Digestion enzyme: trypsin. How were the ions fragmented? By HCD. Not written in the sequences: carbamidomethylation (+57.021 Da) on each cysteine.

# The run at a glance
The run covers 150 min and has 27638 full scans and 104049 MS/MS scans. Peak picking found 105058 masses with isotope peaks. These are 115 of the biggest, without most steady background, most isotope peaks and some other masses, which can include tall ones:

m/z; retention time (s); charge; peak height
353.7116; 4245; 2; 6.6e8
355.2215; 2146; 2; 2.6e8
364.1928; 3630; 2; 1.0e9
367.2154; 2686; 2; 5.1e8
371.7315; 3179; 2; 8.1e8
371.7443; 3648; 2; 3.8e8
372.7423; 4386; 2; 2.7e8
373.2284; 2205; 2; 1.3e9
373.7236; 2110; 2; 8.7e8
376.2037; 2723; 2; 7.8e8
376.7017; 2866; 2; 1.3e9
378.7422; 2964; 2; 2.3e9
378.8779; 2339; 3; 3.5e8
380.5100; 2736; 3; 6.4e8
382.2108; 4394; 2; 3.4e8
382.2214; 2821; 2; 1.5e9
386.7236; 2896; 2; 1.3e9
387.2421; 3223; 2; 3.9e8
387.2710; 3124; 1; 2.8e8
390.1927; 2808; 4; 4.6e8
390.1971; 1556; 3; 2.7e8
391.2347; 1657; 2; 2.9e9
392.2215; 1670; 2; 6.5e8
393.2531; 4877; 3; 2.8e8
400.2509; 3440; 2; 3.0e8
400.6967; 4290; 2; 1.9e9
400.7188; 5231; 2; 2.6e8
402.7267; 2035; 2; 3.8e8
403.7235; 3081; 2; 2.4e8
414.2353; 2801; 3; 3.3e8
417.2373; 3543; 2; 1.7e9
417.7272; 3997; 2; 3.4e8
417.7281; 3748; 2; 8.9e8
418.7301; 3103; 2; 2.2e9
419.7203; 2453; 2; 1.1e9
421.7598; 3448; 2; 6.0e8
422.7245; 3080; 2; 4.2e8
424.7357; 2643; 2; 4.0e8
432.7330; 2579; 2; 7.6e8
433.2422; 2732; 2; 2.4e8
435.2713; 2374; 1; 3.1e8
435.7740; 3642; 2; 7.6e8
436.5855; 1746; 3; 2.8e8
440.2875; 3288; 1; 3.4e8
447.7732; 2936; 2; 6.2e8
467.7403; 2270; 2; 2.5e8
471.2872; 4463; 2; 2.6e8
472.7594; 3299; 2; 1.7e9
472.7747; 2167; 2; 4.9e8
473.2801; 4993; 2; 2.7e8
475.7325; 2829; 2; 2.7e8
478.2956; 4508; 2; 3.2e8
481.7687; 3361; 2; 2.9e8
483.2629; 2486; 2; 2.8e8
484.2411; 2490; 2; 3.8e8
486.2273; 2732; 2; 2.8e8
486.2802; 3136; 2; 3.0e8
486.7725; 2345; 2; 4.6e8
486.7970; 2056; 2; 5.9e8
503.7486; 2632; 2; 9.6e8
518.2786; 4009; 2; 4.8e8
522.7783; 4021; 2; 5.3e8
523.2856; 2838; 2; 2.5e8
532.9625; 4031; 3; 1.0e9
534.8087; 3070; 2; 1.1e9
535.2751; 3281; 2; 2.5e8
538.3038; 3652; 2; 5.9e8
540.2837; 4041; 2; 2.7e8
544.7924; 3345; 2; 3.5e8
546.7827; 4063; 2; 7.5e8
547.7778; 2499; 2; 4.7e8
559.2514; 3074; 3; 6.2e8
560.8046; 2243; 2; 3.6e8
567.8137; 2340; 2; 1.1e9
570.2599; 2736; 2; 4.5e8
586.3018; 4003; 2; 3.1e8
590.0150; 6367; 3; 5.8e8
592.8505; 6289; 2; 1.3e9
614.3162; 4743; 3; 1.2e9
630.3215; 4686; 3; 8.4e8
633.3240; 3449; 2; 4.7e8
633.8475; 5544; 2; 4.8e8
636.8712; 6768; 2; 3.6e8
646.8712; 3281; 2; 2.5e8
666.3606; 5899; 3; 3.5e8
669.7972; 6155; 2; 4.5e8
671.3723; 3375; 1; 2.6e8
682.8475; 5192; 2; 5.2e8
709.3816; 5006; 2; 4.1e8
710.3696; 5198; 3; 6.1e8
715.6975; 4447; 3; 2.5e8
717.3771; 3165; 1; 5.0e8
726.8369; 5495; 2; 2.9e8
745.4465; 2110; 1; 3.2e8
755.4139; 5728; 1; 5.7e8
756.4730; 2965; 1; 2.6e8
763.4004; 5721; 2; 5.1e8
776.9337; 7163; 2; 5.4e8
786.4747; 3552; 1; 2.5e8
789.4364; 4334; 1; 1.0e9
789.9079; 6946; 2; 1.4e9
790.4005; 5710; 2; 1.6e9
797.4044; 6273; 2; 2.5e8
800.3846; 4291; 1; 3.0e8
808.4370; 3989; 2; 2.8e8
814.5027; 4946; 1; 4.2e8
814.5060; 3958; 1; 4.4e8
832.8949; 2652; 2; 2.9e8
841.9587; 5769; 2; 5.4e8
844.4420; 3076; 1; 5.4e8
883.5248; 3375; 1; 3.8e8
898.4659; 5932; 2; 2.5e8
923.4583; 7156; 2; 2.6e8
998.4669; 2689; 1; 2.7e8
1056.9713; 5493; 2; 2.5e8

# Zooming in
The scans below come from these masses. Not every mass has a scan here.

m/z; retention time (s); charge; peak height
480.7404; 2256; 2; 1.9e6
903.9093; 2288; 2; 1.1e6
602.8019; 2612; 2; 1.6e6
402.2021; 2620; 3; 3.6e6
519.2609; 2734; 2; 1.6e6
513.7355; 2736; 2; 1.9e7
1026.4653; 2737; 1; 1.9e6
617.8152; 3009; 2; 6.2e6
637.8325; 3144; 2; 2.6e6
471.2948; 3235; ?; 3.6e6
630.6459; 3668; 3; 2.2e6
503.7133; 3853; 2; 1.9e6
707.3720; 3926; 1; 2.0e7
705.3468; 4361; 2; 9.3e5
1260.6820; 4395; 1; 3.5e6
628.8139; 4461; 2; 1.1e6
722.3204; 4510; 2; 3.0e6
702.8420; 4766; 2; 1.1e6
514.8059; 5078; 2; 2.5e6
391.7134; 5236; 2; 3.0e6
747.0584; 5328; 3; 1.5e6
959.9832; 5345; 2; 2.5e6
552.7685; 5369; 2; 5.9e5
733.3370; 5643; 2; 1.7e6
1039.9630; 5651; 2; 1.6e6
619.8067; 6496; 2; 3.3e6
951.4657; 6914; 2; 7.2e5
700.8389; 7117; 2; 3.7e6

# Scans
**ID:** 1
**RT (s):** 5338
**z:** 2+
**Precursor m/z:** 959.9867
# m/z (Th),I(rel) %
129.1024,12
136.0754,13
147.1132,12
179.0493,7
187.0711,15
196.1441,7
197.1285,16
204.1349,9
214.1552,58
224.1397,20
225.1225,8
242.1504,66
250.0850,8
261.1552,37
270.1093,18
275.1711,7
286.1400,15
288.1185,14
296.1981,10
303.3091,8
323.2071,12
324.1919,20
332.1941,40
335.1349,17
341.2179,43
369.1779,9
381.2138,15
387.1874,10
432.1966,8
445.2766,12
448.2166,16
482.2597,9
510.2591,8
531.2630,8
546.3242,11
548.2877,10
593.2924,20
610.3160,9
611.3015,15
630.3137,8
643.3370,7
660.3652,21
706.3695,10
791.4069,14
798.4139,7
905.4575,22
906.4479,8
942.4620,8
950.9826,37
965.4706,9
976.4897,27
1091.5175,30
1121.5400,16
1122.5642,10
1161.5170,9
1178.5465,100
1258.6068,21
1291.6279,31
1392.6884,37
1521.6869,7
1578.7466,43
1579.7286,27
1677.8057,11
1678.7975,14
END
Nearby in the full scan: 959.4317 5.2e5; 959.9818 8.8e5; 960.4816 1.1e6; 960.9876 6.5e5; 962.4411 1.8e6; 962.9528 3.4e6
Putative peptide: QLVGETISDANMNTLAGGK - near certain
Fragment annotation: 147.1132 [y(1)], 204.1349 [y(2)], 261.1552 [y(3)], 332.1941 [y(4)], 445.2766 [y(5)], 546.3242 [y(6)], 660.3652 [y(7)], 791.4069 [y(8)], 905.4575 [y(9)], 976.4897 [y(10)], 1091.5175 [y(11)], 1178.5465 [y(12)], 1291.6279 [y(13)], 1392.6884 [y(14)], 1578.7466 [y(16)], 1677.8057 [y(17)], 242.1504 [b(2)], 341.2179 [b(3)], 129.1024 [y(1)-18], 643.3370 [y(7)-17], 1161.5170 [y(12)-17], 224.1397 [b(2)-18], 225.1225 [b(2)-17], 323.2071 [b(3)-18], 324.1919 [b(3)-17], 381.2138 [b(4)-17], 510.2591 [b(5)-17], 610.3160 [b(6)-18], 611.3015 [b(6)-17], 214.1552 [a(2)], 950.9826 [parent-18^2+], 187.0711 [int(GE)], 270.1093 [int(GET-18)], 286.1400 [int(VGE)], 288.1185 [int(GET)], 387.1874 [int(VGET)], 1678.7975 [y(17) iso1]

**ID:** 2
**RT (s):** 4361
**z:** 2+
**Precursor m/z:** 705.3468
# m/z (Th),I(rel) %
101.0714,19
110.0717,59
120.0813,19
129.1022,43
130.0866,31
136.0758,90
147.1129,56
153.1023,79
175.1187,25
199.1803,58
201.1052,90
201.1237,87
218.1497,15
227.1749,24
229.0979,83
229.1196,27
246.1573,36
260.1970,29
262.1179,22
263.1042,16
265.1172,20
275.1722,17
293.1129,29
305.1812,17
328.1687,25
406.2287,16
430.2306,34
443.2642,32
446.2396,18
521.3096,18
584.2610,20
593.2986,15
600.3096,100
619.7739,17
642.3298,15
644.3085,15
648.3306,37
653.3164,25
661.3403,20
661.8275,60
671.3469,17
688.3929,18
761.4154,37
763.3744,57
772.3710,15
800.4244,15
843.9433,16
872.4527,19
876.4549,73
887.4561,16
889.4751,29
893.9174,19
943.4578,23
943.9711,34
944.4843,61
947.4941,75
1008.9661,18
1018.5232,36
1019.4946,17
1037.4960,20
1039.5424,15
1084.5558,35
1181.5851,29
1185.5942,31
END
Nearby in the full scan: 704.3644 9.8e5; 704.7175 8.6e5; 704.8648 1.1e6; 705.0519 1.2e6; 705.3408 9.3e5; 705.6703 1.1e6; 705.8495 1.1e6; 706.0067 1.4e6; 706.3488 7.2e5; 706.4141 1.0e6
Putative peptide: DIYEQLNQTSAK - near certain
Fragment annotation: 147.1129 [y(1)], 218.1497 [y(2)], 305.1812 [y(3)], 406.2287 [y(4)], 648.3306 [y(6)], 761.4154 [y(7)], 889.4751 [y(8)], 1018.5232 [y(9)], 1181.5851 [y(10)], 229.1196 [b(2)], 129.1022 [y(1)-18], 130.0866 [y(1)-17], 872.4527 [y(8)-17], 201.1237 [a(2)], 101.0714 [immonium Q], 136.0758 [immonium Y]

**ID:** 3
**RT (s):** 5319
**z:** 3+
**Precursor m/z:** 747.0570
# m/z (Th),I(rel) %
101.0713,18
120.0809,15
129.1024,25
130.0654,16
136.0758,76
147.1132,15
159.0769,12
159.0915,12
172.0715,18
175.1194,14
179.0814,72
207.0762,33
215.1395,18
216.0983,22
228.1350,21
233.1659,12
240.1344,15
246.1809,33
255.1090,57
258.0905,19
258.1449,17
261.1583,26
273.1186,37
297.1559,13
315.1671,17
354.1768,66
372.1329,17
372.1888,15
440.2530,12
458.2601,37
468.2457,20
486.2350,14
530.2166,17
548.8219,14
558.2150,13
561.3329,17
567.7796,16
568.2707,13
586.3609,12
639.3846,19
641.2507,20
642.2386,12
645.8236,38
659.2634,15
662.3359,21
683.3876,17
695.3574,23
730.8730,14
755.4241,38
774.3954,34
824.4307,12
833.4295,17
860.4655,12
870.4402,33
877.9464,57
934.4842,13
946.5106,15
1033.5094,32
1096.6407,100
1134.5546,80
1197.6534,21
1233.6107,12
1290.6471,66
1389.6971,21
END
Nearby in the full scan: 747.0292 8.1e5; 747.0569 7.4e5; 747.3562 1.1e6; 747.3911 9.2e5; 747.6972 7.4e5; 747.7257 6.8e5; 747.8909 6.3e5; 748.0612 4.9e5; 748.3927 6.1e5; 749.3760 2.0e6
Putative peptide: NGTVLPCNWTPGAATIKPDVK - very likely
Fragment annotation: 147.1132 [y(1)], 246.1809 [y(2)], 458.2601 [y(4)], 586.3609 [y(5)], 1096.6407 [y(11)], 548.8219 [y(11)^2+], 877.9464 [y(16)^2+], 934.4842 [y(17)^2+], 172.0715 [b(2)], 273.1186 [b(3)], 372.1888 [b(4)], 129.1024 [y(1)-18], 440.2530 [y(4)-18], 683.3876 [y(13)-18^2+], 255.1090 [b(3)-18], 354.1768 [b(4)-18], 468.2457 [b(5)-17], 240.1344 [int(GTV-18)], 258.1449 [int(GTV)], 297.1559 [int(PGAA)], 372.1329 [int(PCN)], 558.2150 [int(PCNW)], 659.2634 [int(PCNWT)], 159.0915 [immonium W]

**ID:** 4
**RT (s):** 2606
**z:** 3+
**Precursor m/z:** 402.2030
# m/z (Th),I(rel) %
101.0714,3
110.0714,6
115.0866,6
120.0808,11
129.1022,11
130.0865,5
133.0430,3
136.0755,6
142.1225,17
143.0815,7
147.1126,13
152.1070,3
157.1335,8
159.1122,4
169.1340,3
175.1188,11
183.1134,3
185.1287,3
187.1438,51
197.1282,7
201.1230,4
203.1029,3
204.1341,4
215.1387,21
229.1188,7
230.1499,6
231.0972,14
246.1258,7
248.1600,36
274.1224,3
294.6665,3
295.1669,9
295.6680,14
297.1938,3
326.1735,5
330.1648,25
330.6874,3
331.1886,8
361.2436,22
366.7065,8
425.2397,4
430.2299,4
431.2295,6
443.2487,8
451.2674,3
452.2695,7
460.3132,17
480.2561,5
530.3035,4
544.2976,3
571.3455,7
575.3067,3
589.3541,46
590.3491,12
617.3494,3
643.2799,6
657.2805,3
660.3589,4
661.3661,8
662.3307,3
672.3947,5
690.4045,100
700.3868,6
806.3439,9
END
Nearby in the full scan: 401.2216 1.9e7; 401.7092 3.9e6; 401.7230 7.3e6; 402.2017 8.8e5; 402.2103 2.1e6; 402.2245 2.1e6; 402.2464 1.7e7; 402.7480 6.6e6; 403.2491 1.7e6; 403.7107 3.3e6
Putative peptide: TIAIYSHEDR - very likely
Fragment annotation: 175.1188 [y(1)], 643.2799 [y(5)], 806.3439 [y(6)], 215.1387 [b(2)], 197.1282 [b(2)-18], 187.1438 [a(2)], 110.0714 [immonium H], 136.0755 [immonium Y]

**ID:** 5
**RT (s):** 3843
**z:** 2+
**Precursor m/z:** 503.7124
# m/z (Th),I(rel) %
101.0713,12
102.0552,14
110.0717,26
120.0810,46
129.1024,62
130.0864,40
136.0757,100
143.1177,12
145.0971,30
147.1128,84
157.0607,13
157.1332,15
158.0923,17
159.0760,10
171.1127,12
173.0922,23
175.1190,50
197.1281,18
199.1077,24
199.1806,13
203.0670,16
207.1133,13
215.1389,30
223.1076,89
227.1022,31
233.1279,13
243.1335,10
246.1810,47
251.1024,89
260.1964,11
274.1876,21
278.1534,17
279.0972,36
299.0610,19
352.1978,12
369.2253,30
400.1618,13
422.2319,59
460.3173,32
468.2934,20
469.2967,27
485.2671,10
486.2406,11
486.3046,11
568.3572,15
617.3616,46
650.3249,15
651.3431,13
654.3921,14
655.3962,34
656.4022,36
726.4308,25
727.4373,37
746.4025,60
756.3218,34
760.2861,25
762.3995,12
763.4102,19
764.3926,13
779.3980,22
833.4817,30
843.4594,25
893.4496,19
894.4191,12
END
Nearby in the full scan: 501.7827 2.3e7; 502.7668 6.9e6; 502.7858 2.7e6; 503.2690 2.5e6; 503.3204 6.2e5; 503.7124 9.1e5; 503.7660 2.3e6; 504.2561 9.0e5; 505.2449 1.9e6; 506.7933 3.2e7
Putative peptide: SYSFEDMK - long shot
Fragment annotation: 147.1128 [y(1)], 278.1534 [y(2)], 756.3218 [y(6)], 251.1024 [b(2)], 129.1024 [y(1)-18], 130.0864 [y(1)-17], 223.1076 [a(2)], 102.0552 [immonium E], 120.0810 [immonium F], 136.0757 [immonium Y]

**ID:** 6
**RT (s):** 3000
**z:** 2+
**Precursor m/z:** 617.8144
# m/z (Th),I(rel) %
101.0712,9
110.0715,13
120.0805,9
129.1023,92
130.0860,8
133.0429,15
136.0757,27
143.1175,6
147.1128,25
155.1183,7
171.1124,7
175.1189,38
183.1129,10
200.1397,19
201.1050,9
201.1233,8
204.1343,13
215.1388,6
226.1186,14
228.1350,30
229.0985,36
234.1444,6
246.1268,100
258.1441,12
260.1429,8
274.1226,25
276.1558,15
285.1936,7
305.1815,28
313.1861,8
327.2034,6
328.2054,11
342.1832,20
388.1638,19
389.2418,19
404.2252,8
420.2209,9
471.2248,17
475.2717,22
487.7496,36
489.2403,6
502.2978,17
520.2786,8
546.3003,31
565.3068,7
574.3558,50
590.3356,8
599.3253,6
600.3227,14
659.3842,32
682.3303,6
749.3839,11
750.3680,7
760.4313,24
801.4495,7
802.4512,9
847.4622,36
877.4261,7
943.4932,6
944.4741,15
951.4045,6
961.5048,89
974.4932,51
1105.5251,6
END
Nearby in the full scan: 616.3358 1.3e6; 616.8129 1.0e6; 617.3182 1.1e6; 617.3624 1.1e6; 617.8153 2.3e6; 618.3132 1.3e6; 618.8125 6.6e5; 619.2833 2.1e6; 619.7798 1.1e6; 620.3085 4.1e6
Putative peptide: CLNSTLAATQR - near certain
Fragment annotation: 175.1189 [y(1)], 404.2252 [y(3)], 546.3003 [y(5)], 659.3842 [y(6)], 760.4313 [y(7)], 847.4622 [y(8)], 961.5048 [y(9)], 274.1226 [b(2)], 388.1638 [b(3)], 943.4932 [y(9)-18], 944.4741 [y(9)-17], 133.0429 [a(1)], 246.1268 [a(2)], 101.0712 [immonium Q]

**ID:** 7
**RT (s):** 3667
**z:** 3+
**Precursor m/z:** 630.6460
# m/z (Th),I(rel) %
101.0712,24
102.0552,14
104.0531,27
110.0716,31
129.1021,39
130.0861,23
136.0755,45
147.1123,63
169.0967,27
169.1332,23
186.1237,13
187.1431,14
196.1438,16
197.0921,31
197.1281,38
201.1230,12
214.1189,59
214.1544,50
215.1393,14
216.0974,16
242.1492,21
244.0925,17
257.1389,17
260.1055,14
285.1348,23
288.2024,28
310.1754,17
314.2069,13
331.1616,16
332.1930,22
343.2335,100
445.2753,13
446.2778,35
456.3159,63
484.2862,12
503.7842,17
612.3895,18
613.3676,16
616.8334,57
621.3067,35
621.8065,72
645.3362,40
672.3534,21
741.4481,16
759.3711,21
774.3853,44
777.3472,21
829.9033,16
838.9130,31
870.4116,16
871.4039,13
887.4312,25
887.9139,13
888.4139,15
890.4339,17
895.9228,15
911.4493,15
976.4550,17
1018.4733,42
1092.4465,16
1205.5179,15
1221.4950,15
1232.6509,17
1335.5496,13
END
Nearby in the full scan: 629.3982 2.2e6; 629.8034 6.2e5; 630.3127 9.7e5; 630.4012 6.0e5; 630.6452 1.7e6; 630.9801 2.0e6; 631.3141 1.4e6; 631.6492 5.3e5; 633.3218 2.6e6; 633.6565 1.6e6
Putative peptide: VNEGEEPEHQAVDIPVK - near certain
Fragment annotation: 147.1123 [y(1)], 343.2335 [y(3)], 456.3159 [y(4)], 741.4481 [y(7)], 503.7842 [y(9)^2+], 1232.6509 [y(11)], 616.8334 [y(11)^2+], 774.3853 [y(14)^2+], 838.9130 [y(15)^2+], 895.9228 [y(16)^2+], 214.1189 [b(2)], 129.1021 [y(1)-18], 130.0861 [y(1)-17], 672.3534 [y(12)-18^2+], 829.9033 [y(15)-18^2+], 197.0921 [b(2)-17], 186.1237 [a(2)], 101.0712 [immonium Q], 102.0552 [immonium E], 110.0716 [immonium H]

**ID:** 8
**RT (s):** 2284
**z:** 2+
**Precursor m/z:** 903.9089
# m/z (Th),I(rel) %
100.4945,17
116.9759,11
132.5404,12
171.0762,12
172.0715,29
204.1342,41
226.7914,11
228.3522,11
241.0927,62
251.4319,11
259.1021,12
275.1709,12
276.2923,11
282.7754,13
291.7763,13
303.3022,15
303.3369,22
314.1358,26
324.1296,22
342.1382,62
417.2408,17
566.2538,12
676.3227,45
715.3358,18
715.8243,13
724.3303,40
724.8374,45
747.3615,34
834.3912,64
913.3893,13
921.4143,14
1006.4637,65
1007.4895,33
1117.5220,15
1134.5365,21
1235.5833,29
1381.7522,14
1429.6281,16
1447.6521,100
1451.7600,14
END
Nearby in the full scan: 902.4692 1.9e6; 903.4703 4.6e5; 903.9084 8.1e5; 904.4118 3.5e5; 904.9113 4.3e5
Putative peptide: NGSTPDTQTASAGSDNVGK - near certain
Fragment annotation: 204.1342 [y(2)], 417.2408 [y(4)], 676.3227 [y(7)], 747.3615 [y(8)], 834.3912 [y(9)], 1006.4637 [y(11)], 1134.5365 [y(12)], 1235.5833 [y(13)], 1447.6521 [y(15)], 724.3303 [y(15)^2+], 172.0715 [b(2)], 259.1021 [b(3)], 1117.5220 [y(12)-17], 1429.6281 [y(15)-18], 715.3358 [y(15)-18^2+], 715.8243 [y(15)-17^2+], 241.0927 [b(3)-18], 342.1382 [b(4)-18], 314.1358 [int(TPD)], 724.8374 [y(15)^2+ iso1]

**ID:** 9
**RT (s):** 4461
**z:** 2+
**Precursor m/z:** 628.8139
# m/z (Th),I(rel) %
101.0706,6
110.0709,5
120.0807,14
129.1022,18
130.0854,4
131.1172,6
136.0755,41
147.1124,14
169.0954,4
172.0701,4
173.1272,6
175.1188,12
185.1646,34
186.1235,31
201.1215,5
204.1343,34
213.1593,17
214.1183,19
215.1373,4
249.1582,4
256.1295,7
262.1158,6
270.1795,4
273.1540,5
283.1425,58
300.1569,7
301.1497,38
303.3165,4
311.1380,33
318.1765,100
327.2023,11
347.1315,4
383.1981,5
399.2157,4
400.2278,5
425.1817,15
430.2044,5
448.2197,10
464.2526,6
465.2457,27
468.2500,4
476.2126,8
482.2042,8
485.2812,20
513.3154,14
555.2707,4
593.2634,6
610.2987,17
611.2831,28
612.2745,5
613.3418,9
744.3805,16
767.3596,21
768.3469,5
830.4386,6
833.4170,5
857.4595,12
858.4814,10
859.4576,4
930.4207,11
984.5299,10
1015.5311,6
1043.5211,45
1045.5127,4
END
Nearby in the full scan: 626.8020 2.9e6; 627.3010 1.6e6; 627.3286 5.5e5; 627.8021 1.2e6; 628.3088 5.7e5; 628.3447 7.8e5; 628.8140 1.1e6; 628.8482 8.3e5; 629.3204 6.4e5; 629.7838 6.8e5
Putative peptide: NVLYPDSSSFK - near certain
Fragment annotation: 147.1124 [y(1)], 468.2500 [y(4)], 555.2707 [y(5)], 767.3596 [y(7)], 930.4207 [y(8)], 1043.5211 [y(9)], 214.1183 [b(2)], 327.2023 [b(3)], 129.1022 [y(1)-18], 130.0854 [y(1)-17], 186.1235 [a(2)], 120.0807 [immonium F], 136.0755 [immonium Y]

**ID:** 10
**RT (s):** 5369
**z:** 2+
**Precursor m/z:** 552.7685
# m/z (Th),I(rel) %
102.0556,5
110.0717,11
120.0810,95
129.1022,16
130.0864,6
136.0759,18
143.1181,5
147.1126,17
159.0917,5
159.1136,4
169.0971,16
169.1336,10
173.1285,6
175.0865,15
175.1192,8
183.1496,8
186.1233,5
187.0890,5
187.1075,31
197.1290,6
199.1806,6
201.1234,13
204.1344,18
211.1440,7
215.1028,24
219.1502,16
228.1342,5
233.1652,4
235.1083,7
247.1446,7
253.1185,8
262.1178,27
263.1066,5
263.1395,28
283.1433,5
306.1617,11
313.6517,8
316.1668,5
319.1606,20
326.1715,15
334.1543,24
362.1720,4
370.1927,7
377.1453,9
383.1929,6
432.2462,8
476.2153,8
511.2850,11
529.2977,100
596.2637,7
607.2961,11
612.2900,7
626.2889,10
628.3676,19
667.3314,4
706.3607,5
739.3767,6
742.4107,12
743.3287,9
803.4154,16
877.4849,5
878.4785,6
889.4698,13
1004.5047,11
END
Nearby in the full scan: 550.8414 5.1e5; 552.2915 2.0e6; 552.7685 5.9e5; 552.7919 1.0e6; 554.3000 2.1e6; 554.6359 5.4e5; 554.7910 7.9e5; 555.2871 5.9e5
Putative peptide: VFNGGHMVPF - toss-up / LMNEANLGDK - long shot
More than one peptide fits the precursor and some of the fragments.
Fragment annotation, taking the likeliest candidate: 263.1395 [y(2)], 247.1446 [b(2)], 612.2900 [b(6)], 743.3287 [b(7)], 219.1502 [a(2)], 110.0717 [immonium H], 120.0810 [immonium F]

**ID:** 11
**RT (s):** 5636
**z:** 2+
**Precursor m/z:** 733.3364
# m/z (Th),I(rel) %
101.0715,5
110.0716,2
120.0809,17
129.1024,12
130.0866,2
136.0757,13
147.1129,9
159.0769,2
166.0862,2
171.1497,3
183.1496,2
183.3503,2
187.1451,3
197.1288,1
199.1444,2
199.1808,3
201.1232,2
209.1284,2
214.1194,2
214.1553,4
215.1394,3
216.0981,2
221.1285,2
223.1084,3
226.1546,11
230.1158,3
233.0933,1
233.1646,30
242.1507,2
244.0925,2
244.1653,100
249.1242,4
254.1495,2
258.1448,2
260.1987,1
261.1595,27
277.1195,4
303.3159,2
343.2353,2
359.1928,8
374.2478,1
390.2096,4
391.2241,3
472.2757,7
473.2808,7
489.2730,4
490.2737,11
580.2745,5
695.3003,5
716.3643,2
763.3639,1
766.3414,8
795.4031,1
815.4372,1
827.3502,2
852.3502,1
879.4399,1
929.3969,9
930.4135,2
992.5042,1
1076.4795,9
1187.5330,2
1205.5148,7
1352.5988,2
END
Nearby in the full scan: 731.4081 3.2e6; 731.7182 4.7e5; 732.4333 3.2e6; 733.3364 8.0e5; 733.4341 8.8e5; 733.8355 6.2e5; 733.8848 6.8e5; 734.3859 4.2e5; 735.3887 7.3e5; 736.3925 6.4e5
Putative peptide: LFEFYADCSSVK - near certain
Fragment annotation: 147.1129 [y(1)], 580.2745 [y(5)], 695.3003 [y(6)], 766.3414 [y(7)], 929.3969 [y(8)], 1076.4795 [y(9)], 1205.5148 [y(10)], 1352.5988 [y(11)], 261.1595 [b(2)], 390.2096 [b(3)], 129.1024 [y(1)-18], 130.0866 [y(1)-17], 233.1646 [a(2)], 120.0809 [immonium F], 136.0757 [immonium Y]

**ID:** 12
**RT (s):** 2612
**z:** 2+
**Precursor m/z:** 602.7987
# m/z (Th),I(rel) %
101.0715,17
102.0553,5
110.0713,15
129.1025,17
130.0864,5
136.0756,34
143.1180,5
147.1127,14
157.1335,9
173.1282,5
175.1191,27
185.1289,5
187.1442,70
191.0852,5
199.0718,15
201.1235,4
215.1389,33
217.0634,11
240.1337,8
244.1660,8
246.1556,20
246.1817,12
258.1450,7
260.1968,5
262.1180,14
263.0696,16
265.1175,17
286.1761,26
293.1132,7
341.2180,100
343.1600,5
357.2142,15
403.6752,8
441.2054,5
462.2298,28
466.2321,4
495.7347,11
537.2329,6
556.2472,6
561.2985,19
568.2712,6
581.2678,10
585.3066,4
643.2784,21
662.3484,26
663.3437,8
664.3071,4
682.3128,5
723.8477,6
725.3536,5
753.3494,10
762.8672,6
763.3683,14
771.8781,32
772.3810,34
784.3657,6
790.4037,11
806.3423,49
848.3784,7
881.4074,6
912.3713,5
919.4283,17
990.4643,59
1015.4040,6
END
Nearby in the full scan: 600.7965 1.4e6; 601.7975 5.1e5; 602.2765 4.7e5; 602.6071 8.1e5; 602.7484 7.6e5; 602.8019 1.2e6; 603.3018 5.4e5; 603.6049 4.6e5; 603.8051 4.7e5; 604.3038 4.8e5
The same neutral mass as scan 4, in a different charge state and at about the same time. Shared peaks include that scan's b(2), y(1), y(5) and y(6).
Putative peptide: TIAIYSHEDR - near certain
Fragment annotation: 175.1191 [y(1)], 556.2472 [y(4)], 643.2784 [y(5)], 806.3423 [y(6)], 403.6752 [y(6)^2+], 919.4283 [y(7)], 990.4643 [y(8)], 495.7347 [y(8)^2+], 215.1389 [b(2)], 286.1761 [b(3)], 187.1442 [a(2)], 102.0553 [immonium E], 110.0713 [immonium H], 136.0756 [immonium Y]

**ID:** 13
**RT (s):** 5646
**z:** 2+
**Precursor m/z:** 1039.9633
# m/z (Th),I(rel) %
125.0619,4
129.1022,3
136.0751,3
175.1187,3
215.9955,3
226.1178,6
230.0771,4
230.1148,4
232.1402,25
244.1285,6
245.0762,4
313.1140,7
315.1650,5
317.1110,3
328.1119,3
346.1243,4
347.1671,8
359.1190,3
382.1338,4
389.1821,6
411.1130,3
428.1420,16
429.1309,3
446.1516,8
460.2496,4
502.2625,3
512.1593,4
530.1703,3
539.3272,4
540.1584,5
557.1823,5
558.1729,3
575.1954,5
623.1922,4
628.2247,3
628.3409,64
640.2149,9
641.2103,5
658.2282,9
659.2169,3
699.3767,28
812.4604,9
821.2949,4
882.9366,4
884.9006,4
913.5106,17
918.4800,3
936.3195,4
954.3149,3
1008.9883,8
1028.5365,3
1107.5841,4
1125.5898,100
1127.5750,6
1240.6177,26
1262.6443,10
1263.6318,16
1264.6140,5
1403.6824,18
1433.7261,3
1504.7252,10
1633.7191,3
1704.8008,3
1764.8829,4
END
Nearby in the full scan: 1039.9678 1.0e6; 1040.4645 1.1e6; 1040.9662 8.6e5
Putative peptide: ESNDETYDPDTLAPALDGR - near certain
Fragment annotation: 175.1187 [y(1)], 232.1402 [y(2)], 347.1671 [y(3)], 460.2496 [y(4)], 628.3409 [y(6)], 699.3767 [y(7)], 812.4604 [y(8)], 913.5106 [y(9)], 1028.5365 [y(10)], 1125.5898 [y(11)], 1240.6177 [y(12)], 1403.6824 [y(13)], 1504.7252 [y(14)], 446.1516 [b(4)], 575.1954 [b(5)], 1107.5841 [y(11)-18], 313.1140 [b(3)-18], 428.1420 [b(4)-18], 557.1823 [b(5)-18], 558.1729 [b(5)-17], 658.2282 [b(6)-18], 659.2169 [b(6)-17], 821.2949 [b(7)-18], 936.3195 [b(8)-18], 230.0771 [int(ND)], 245.0762 [int(DE)], 317.1110 [int(SND)], 328.1119 [int(DPD)], 346.1243 [int(DET)], 359.1190 [int(NDE)], 136.0751 [immonium Y]

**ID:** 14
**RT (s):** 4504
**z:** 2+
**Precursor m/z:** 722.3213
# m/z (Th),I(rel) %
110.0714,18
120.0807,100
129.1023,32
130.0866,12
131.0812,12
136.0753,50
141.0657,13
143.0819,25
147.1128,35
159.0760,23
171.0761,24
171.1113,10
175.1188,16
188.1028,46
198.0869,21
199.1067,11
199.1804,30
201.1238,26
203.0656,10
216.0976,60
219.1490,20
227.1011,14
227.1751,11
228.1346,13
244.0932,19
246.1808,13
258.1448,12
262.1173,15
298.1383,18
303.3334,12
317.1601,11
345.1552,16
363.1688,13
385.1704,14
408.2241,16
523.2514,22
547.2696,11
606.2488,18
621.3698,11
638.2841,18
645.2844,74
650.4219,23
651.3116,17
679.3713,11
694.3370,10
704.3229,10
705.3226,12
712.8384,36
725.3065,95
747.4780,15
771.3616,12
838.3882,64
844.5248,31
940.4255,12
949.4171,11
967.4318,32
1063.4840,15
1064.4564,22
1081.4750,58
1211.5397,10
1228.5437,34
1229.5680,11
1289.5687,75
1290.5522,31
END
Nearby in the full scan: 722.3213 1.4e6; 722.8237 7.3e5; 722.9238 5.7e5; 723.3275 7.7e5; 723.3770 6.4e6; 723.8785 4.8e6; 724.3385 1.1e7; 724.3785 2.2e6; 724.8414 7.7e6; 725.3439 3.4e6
Putative peptide: NTFNEISDDNFK - near certain
Fragment annotation: 147.1128 [y(1)], 408.2241 [y(3)], 523.2514 [y(4)], 638.2841 [y(5)], 725.3065 [y(6)], 838.3882 [y(7)], 967.4318 [y(8)], 1081.4750 [y(9)], 1228.5437 [y(10)], 216.0976 [b(2)], 363.1688 [b(3)], 606.2488 [b(5)], 129.1023 [y(1)-18], 130.0866 [y(1)-17], 949.4171 [y(8)-18], 1064.4564 [y(9)-17], 198.0869 [b(2)-18], 345.1552 [b(3)-18], 188.1028 [a(2)], 201.1238 [int(IS)], 203.0656 [int(SD)], 244.0932 [int(NE)], 262.1173 [int(FN)], 120.0807 [immonium F]

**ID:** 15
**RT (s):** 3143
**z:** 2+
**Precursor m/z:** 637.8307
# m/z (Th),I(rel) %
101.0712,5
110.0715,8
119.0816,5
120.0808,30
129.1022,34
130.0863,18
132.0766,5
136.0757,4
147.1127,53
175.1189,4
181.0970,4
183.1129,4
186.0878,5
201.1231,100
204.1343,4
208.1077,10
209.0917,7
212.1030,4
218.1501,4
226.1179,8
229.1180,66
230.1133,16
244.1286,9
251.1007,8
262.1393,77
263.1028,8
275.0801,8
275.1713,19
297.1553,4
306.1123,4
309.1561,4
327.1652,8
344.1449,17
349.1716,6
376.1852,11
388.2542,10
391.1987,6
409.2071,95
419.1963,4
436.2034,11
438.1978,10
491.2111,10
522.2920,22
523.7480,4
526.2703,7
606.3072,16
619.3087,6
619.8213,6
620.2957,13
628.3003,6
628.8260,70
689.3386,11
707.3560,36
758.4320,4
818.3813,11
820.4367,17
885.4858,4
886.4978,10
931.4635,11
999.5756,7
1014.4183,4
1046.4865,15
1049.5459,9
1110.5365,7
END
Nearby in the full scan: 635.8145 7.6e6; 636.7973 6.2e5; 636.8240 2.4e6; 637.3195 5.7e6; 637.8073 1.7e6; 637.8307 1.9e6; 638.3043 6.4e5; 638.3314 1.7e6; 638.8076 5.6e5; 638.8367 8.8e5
Putative peptide: QPTQITGLSSDK - near certain
Fragment annotation: 147.1127 [y(1)], 262.1393 [y(2)], 349.1716 [y(3)], 436.2034 [y(4)], 606.3072 [y(6)], 707.3560 [y(7)], 820.4367 [y(8)], 1049.5459 [y(10)], 226.1179 [b(2)], 327.1652 [b(3)], 129.1022 [y(1)-18], 130.0863 [y(1)-17], 244.1286 [y(2)-18], 689.3386 [y(7)-18], 931.4635 [y(9)-17], 208.1077 [b(2)-18], 209.0917 [b(2)-17], 309.1561 [b(3)-18], 438.1978 [b(4)-17], 1110.5365 [b(11)-18], 101.0712 [a(1)], 628.8260 [parent-18^2+]

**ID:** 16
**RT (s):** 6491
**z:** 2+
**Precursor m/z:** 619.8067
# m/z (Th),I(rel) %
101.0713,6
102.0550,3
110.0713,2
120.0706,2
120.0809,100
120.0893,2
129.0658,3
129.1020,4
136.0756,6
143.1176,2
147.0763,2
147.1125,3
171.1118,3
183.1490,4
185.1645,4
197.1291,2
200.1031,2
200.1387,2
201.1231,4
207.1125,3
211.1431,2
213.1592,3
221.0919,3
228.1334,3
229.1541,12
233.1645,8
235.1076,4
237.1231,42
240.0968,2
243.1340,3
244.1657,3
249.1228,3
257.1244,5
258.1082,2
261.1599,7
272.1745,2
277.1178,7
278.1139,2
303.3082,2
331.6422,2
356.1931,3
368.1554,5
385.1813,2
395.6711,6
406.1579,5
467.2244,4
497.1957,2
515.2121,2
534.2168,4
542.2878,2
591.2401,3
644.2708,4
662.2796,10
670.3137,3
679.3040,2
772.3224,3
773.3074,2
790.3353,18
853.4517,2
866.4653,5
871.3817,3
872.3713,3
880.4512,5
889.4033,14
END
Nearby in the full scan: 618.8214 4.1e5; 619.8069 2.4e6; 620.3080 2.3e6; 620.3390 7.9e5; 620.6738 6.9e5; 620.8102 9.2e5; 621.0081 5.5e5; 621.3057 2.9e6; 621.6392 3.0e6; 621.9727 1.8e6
Putative peptide: FEEQGAQVLFA - near certain
Fragment annotation: 237.1231 [y(2)], 277.1178 [b(2)], 406.1579 [b(3)], 534.2168 [b(4)], 591.2401 [b(5)], 662.2796 [b(6)], 790.3353 [b(7)], 889.4033 [b(8)], 644.2708 [b(6)-18], 772.3224 [b(7)-18], 773.3074 [b(7)-17], 872.3713 [b(8)-17], 249.1228 [a(2)], 129.0658 [int(GA)], 185.1645 [int(VL-28)], 200.1031 [int(AQ)], 200.1387 [int(QV-28)], 213.1592 [int(VL)], 228.1334 [int(QV)], 233.1645 [int(LF-28)], 240.0968 [int(EQ-18)], 257.1244 [int(QGA)], 258.1082 [int(EQ)], 261.1599 [int(LF)], 356.1931 [int(GAQV)], 385.1813 [int(QGAQ)], 101.0713 [immonium Q], 102.0550 [immonium E], 120.0809 [immonium F]

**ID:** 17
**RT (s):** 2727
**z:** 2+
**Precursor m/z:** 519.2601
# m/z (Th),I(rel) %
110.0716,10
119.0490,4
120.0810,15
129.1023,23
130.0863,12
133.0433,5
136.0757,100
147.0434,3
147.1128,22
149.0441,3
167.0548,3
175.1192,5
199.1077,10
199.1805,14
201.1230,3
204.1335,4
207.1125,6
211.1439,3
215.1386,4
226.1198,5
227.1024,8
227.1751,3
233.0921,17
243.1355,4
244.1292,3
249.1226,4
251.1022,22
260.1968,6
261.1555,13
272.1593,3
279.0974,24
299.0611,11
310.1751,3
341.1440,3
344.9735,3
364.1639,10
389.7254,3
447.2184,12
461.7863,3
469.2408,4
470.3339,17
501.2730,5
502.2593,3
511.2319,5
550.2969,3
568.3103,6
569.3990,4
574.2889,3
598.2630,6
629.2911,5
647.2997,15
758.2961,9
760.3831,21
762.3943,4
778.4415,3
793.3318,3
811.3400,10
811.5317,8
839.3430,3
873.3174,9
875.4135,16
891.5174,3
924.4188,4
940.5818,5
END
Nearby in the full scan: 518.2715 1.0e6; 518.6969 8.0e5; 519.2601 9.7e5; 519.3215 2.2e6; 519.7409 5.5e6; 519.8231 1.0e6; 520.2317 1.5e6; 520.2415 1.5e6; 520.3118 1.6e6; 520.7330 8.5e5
Putative peptide: LIEQDEYK - very likely
Fragment annotation: 147.1128 [y(1)], 310.1751 [y(2)], 811.3400 [y(6)], 924.4188 [y(7)], 227.1751 [b(2)], 129.1023 [y(1)-18], 130.0863 [y(1)-17], 793.3318 [y(6)-18], 199.1805 [a(2)], 136.0757 [immonium Y]
Apparently also in the isolation window: YDLEAGENK, charge 2, m/z 519.74; its peaks: 261.1555 [y(2)], 279.0974 [b(2)], 447.2184 [y(4)], 647.2997 [y(6)], 760.3831 [y(7)], 875.4135 [y(8)]

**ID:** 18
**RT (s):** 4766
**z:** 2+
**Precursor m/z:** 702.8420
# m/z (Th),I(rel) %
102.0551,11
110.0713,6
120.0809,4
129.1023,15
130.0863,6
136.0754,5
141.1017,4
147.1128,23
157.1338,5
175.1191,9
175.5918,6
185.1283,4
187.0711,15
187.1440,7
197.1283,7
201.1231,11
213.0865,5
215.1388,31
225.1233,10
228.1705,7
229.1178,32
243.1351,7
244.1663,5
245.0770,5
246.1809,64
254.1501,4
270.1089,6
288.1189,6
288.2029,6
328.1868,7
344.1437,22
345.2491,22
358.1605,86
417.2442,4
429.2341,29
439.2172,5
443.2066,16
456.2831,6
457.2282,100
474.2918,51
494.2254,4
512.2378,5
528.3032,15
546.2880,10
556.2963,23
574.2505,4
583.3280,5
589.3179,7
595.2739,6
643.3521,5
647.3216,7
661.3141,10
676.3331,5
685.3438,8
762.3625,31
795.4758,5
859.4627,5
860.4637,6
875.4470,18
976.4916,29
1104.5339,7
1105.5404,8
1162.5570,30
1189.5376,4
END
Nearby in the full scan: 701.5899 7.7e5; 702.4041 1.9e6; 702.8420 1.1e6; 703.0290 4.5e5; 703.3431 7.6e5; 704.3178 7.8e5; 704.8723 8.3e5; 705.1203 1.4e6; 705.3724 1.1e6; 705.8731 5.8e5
Putative peptide: ELGETLTDEELR - very likely
Fragment annotation: 175.1191 [y(1)], 288.2029 [y(2)], 417.2442 [y(3)], 546.2880 [y(4)], 661.3141 [y(5)], 762.3625 [y(6)], 875.4470 [y(7)], 976.4916 [y(8)], 1105.5404 [y(9)], 1162.5570 [y(10)], 243.1351 [b(2)], 225.1233 [b(2)-18], 512.2378 [b(5)-18], 102.0551 [a(1)], 215.1388 [a(2)], 270.1089 [int(GET-18)], 288.1189 [int(GET)]

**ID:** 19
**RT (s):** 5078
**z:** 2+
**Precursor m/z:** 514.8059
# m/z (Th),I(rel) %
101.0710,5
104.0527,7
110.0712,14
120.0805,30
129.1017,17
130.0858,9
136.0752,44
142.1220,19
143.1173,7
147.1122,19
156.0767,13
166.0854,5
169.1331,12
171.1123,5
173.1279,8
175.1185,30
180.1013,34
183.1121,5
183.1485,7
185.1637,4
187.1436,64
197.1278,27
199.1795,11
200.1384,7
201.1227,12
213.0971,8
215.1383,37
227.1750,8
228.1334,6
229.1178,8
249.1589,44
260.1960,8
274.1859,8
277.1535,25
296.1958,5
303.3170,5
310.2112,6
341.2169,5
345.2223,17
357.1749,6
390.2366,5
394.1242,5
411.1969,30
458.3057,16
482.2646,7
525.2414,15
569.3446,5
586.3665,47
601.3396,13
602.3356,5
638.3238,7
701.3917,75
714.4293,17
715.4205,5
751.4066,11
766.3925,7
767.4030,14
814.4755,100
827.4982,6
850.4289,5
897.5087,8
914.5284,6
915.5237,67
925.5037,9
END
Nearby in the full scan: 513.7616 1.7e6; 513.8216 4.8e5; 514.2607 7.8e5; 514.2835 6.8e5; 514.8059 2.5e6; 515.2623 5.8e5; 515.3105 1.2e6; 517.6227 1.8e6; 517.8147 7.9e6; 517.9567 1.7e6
Putative peptide: ITLDQLAVR - near certain
Fragment annotation: 175.1185 [y(1)], 274.1859 [y(2)], 345.2223 [y(3)], 458.3057 [y(4)], 586.3665 [y(5)], 701.3917 [y(6)], 814.4755 [y(7)], 915.5237 [y(8)], 215.1383 [b(2)], 569.3446 [y(5)-17], 897.5087 [y(8)-18], 197.1278 [b(2)-18], 310.2112 [b(3)-18], 187.1436 [a(2)], 143.1173 [int(AV-28)], 171.1123 [int(AV)], 201.1227 [int(LD-28)], 229.1178 [int(LD)], 357.1749 [int(LDQ)], 101.0710 [immonium Q]

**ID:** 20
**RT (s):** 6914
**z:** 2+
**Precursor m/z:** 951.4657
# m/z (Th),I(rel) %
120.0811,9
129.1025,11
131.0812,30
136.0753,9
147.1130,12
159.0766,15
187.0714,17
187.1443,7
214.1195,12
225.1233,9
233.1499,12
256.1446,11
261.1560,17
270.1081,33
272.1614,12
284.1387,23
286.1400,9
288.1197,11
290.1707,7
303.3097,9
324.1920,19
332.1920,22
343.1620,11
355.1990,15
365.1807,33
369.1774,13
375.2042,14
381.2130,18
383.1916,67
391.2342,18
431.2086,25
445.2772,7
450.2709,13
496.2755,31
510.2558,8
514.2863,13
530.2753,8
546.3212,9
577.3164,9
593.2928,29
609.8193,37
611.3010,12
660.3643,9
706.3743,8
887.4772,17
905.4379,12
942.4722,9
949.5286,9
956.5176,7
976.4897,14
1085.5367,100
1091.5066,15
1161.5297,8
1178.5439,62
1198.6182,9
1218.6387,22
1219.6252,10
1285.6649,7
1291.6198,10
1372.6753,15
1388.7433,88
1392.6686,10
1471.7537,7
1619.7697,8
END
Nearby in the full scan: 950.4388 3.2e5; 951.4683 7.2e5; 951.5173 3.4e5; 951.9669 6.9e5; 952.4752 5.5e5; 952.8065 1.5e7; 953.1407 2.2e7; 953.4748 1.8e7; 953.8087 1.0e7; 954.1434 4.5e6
Compared with scan 1, this peptide measures about 17.04 Da lighter. Recurring here: scan 1's y(6), y(7), y(9), y(10), y(11), y(12), y(13) and y(14).
Putative peptide: (-17.03)-QLVGETISDANMNTLAGGK - near certain
Fragment annotation: 147.1130 [y(1)], 261.1560 [y(3)], 332.1920 [y(4)], 445.2772 [y(5)], 546.3212 [y(6)], 660.3643 [y(7)], 905.4379 [y(9)], 976.4897 [y(10)], 1091.5066 [y(11)], 1178.5439 [y(12)], 1291.6198 [y(13)], 1392.6686 [y(14)], 225.1233 [b(2)], 324.1920 [b(3)], 381.2130 [b(4)], 510.2558 [b(5)], 611.3010 [b(6)], 129.1025 [y(1)-18], 1161.5297 [y(12)-17], 593.2928 [b(6)-18], 706.3743 [b(7)-18], 942.4722 [parent-18^2+], 270.1081 [int(GET-18)], 286.1400 [int(VGE)], 288.1197 [int(GET)]

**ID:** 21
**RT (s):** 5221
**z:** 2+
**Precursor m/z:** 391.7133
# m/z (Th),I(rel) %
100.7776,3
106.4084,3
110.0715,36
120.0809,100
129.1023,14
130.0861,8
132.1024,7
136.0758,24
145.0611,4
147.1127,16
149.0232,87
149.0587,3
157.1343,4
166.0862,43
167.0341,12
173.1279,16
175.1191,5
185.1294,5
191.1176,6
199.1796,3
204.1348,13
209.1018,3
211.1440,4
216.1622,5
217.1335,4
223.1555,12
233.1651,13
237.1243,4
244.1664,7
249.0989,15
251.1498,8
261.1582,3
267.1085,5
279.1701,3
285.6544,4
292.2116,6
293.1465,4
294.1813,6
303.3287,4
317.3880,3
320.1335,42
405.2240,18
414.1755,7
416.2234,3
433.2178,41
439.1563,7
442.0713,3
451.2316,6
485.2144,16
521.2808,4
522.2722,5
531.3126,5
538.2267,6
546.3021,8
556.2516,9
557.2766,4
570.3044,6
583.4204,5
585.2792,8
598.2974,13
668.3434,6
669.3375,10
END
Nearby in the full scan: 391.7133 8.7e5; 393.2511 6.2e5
Putative peptide: LFNFGGK - likely
Fragment annotation: 147.1127 [y(1)], 204.1348 [y(2)], 669.3375 [y(6)], 261.1582 [b(2)], 522.2722 [b(4)], 129.1023 [y(1)-18], 130.0861 [y(1)-17], 233.1651 [a(2)], 120.0809 [immonium F]

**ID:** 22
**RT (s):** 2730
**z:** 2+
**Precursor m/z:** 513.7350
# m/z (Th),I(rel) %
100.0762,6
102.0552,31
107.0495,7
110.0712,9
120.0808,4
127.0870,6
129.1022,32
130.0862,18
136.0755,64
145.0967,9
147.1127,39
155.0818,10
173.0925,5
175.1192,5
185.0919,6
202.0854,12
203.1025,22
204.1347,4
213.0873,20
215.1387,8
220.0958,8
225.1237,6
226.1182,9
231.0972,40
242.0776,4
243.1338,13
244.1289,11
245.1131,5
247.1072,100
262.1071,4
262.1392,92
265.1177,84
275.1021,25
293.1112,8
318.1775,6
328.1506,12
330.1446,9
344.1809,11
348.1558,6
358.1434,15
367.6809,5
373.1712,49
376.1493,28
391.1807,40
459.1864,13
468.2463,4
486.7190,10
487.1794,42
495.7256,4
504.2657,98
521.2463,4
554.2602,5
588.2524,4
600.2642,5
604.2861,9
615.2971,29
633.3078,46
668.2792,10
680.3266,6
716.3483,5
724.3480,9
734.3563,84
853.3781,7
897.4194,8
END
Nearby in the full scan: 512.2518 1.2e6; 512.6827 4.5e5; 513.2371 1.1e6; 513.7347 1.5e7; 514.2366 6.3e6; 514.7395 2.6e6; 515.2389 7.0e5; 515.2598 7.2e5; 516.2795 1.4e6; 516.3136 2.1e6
Putative peptide: EYTELEDK - near certain
Fragment annotation: 147.1127 [y(1)], 262.1392 [y(2)], 391.1807 [y(3)], 504.2657 [y(4)], 633.3078 [y(5)], 734.3563 [y(6)], 367.6809 [y(6)^2+], 897.4194 [y(7)], 293.1112 [b(2)], 129.1022 [y(1)-18], 130.0862 [y(1)-17], 244.1289 [y(2)-18], 245.1131 [y(2)-17], 373.1712 [y(3)-18], 615.2971 [y(5)-18], 716.3483 [y(6)-18], 275.1021 [b(2)-18], 376.1493 [b(3)-18], 102.0552 [a(1)], 265.1177 [a(2)], 203.1025 [int(TE-28)], 213.0873 [int(TE-18)], 215.1387 [int(EL-28)], 225.1237 [int(EL-18)], 231.0972 [int(TE)], 243.1338 [int(EL)], 344.1809 [int(TEL)], 136.0755 [immonium Y]

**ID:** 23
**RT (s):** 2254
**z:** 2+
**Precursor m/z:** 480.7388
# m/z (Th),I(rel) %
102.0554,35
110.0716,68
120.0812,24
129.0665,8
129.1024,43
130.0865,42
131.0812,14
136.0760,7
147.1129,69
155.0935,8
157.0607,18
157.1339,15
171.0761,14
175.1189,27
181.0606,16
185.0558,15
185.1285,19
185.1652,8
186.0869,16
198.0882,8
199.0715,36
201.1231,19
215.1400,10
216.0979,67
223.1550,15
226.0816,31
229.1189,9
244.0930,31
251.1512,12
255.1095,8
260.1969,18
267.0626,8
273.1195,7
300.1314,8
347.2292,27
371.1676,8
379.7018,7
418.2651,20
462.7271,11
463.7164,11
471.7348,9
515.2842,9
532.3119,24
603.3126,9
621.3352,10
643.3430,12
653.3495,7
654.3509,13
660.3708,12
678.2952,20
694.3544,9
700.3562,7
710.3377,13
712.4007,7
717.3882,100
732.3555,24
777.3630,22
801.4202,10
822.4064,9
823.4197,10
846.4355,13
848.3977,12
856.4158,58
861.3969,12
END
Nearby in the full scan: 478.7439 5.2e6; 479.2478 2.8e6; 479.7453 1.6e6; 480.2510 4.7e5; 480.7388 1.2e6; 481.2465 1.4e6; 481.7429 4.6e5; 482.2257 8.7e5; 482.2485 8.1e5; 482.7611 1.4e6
Putative peptide: NEGQNASIK - near certain
Fragment annotation: 147.1129 [y(1)], 260.1969 [y(2)], 347.2292 [y(3)], 418.2651 [y(4)], 532.3119 [y(5)], 660.3708 [y(6)], 717.3882 [y(7)], 846.4355 [y(8)], 244.0930 [b(2)], 129.1024 [y(1)-18], 130.0865 [y(1)-17], 201.1231 [y(4)-17^2+], 515.2842 [y(5)-17], 643.3430 [y(6)-17], 700.3562 [y(7)-17], 226.0816 [b(2)-18], 216.0979 [a(2)], 273.1195 [a(3)], 471.7348 [parent-18^2+], 186.0869 [int(GQ)], 300.1314 [int(GQN)], 371.1676 [int(GQNA)], 102.0554 [immonium E]

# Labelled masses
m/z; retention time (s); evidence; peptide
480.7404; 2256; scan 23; NEGQNASIK
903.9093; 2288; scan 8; NGSTPDTQTASAGSDNVGK
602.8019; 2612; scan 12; TIAIYSHEDR
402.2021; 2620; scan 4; TIAIYSHEDR
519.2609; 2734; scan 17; LIEQDEYK
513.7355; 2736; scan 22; EYTELEDK
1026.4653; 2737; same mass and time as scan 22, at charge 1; EYTELEDK
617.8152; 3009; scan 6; CLNSTLAATQR
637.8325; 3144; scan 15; QPTQITGLSSDK
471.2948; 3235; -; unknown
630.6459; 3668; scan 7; VNEGEEPEHQAVDIPVK
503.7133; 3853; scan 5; SYSFEDMK (only a guess)
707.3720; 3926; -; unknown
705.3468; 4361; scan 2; DIYEQLNQTSAK
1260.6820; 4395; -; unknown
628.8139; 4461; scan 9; NVLYPDSSSFK
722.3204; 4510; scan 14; NTFNEISDDNFK
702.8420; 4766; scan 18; ELGETLTDEELR
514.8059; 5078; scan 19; ITLDQLAVR
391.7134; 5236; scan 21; LFNFGGK (uncertain)
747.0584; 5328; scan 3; NGTVLPCNWTPGAATIKPDVK
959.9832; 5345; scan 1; QLVGETISDANMNTLAGGK
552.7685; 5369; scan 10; VFNGGHMVPF (uncertain)
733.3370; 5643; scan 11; LFEFYADCSSVK
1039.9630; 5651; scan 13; ESNDETYDPDTLAPALDGR
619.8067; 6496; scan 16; FEEQGAQVLFA
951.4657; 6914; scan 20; (-17.03)-QLVGETISDANMNTLAGGK
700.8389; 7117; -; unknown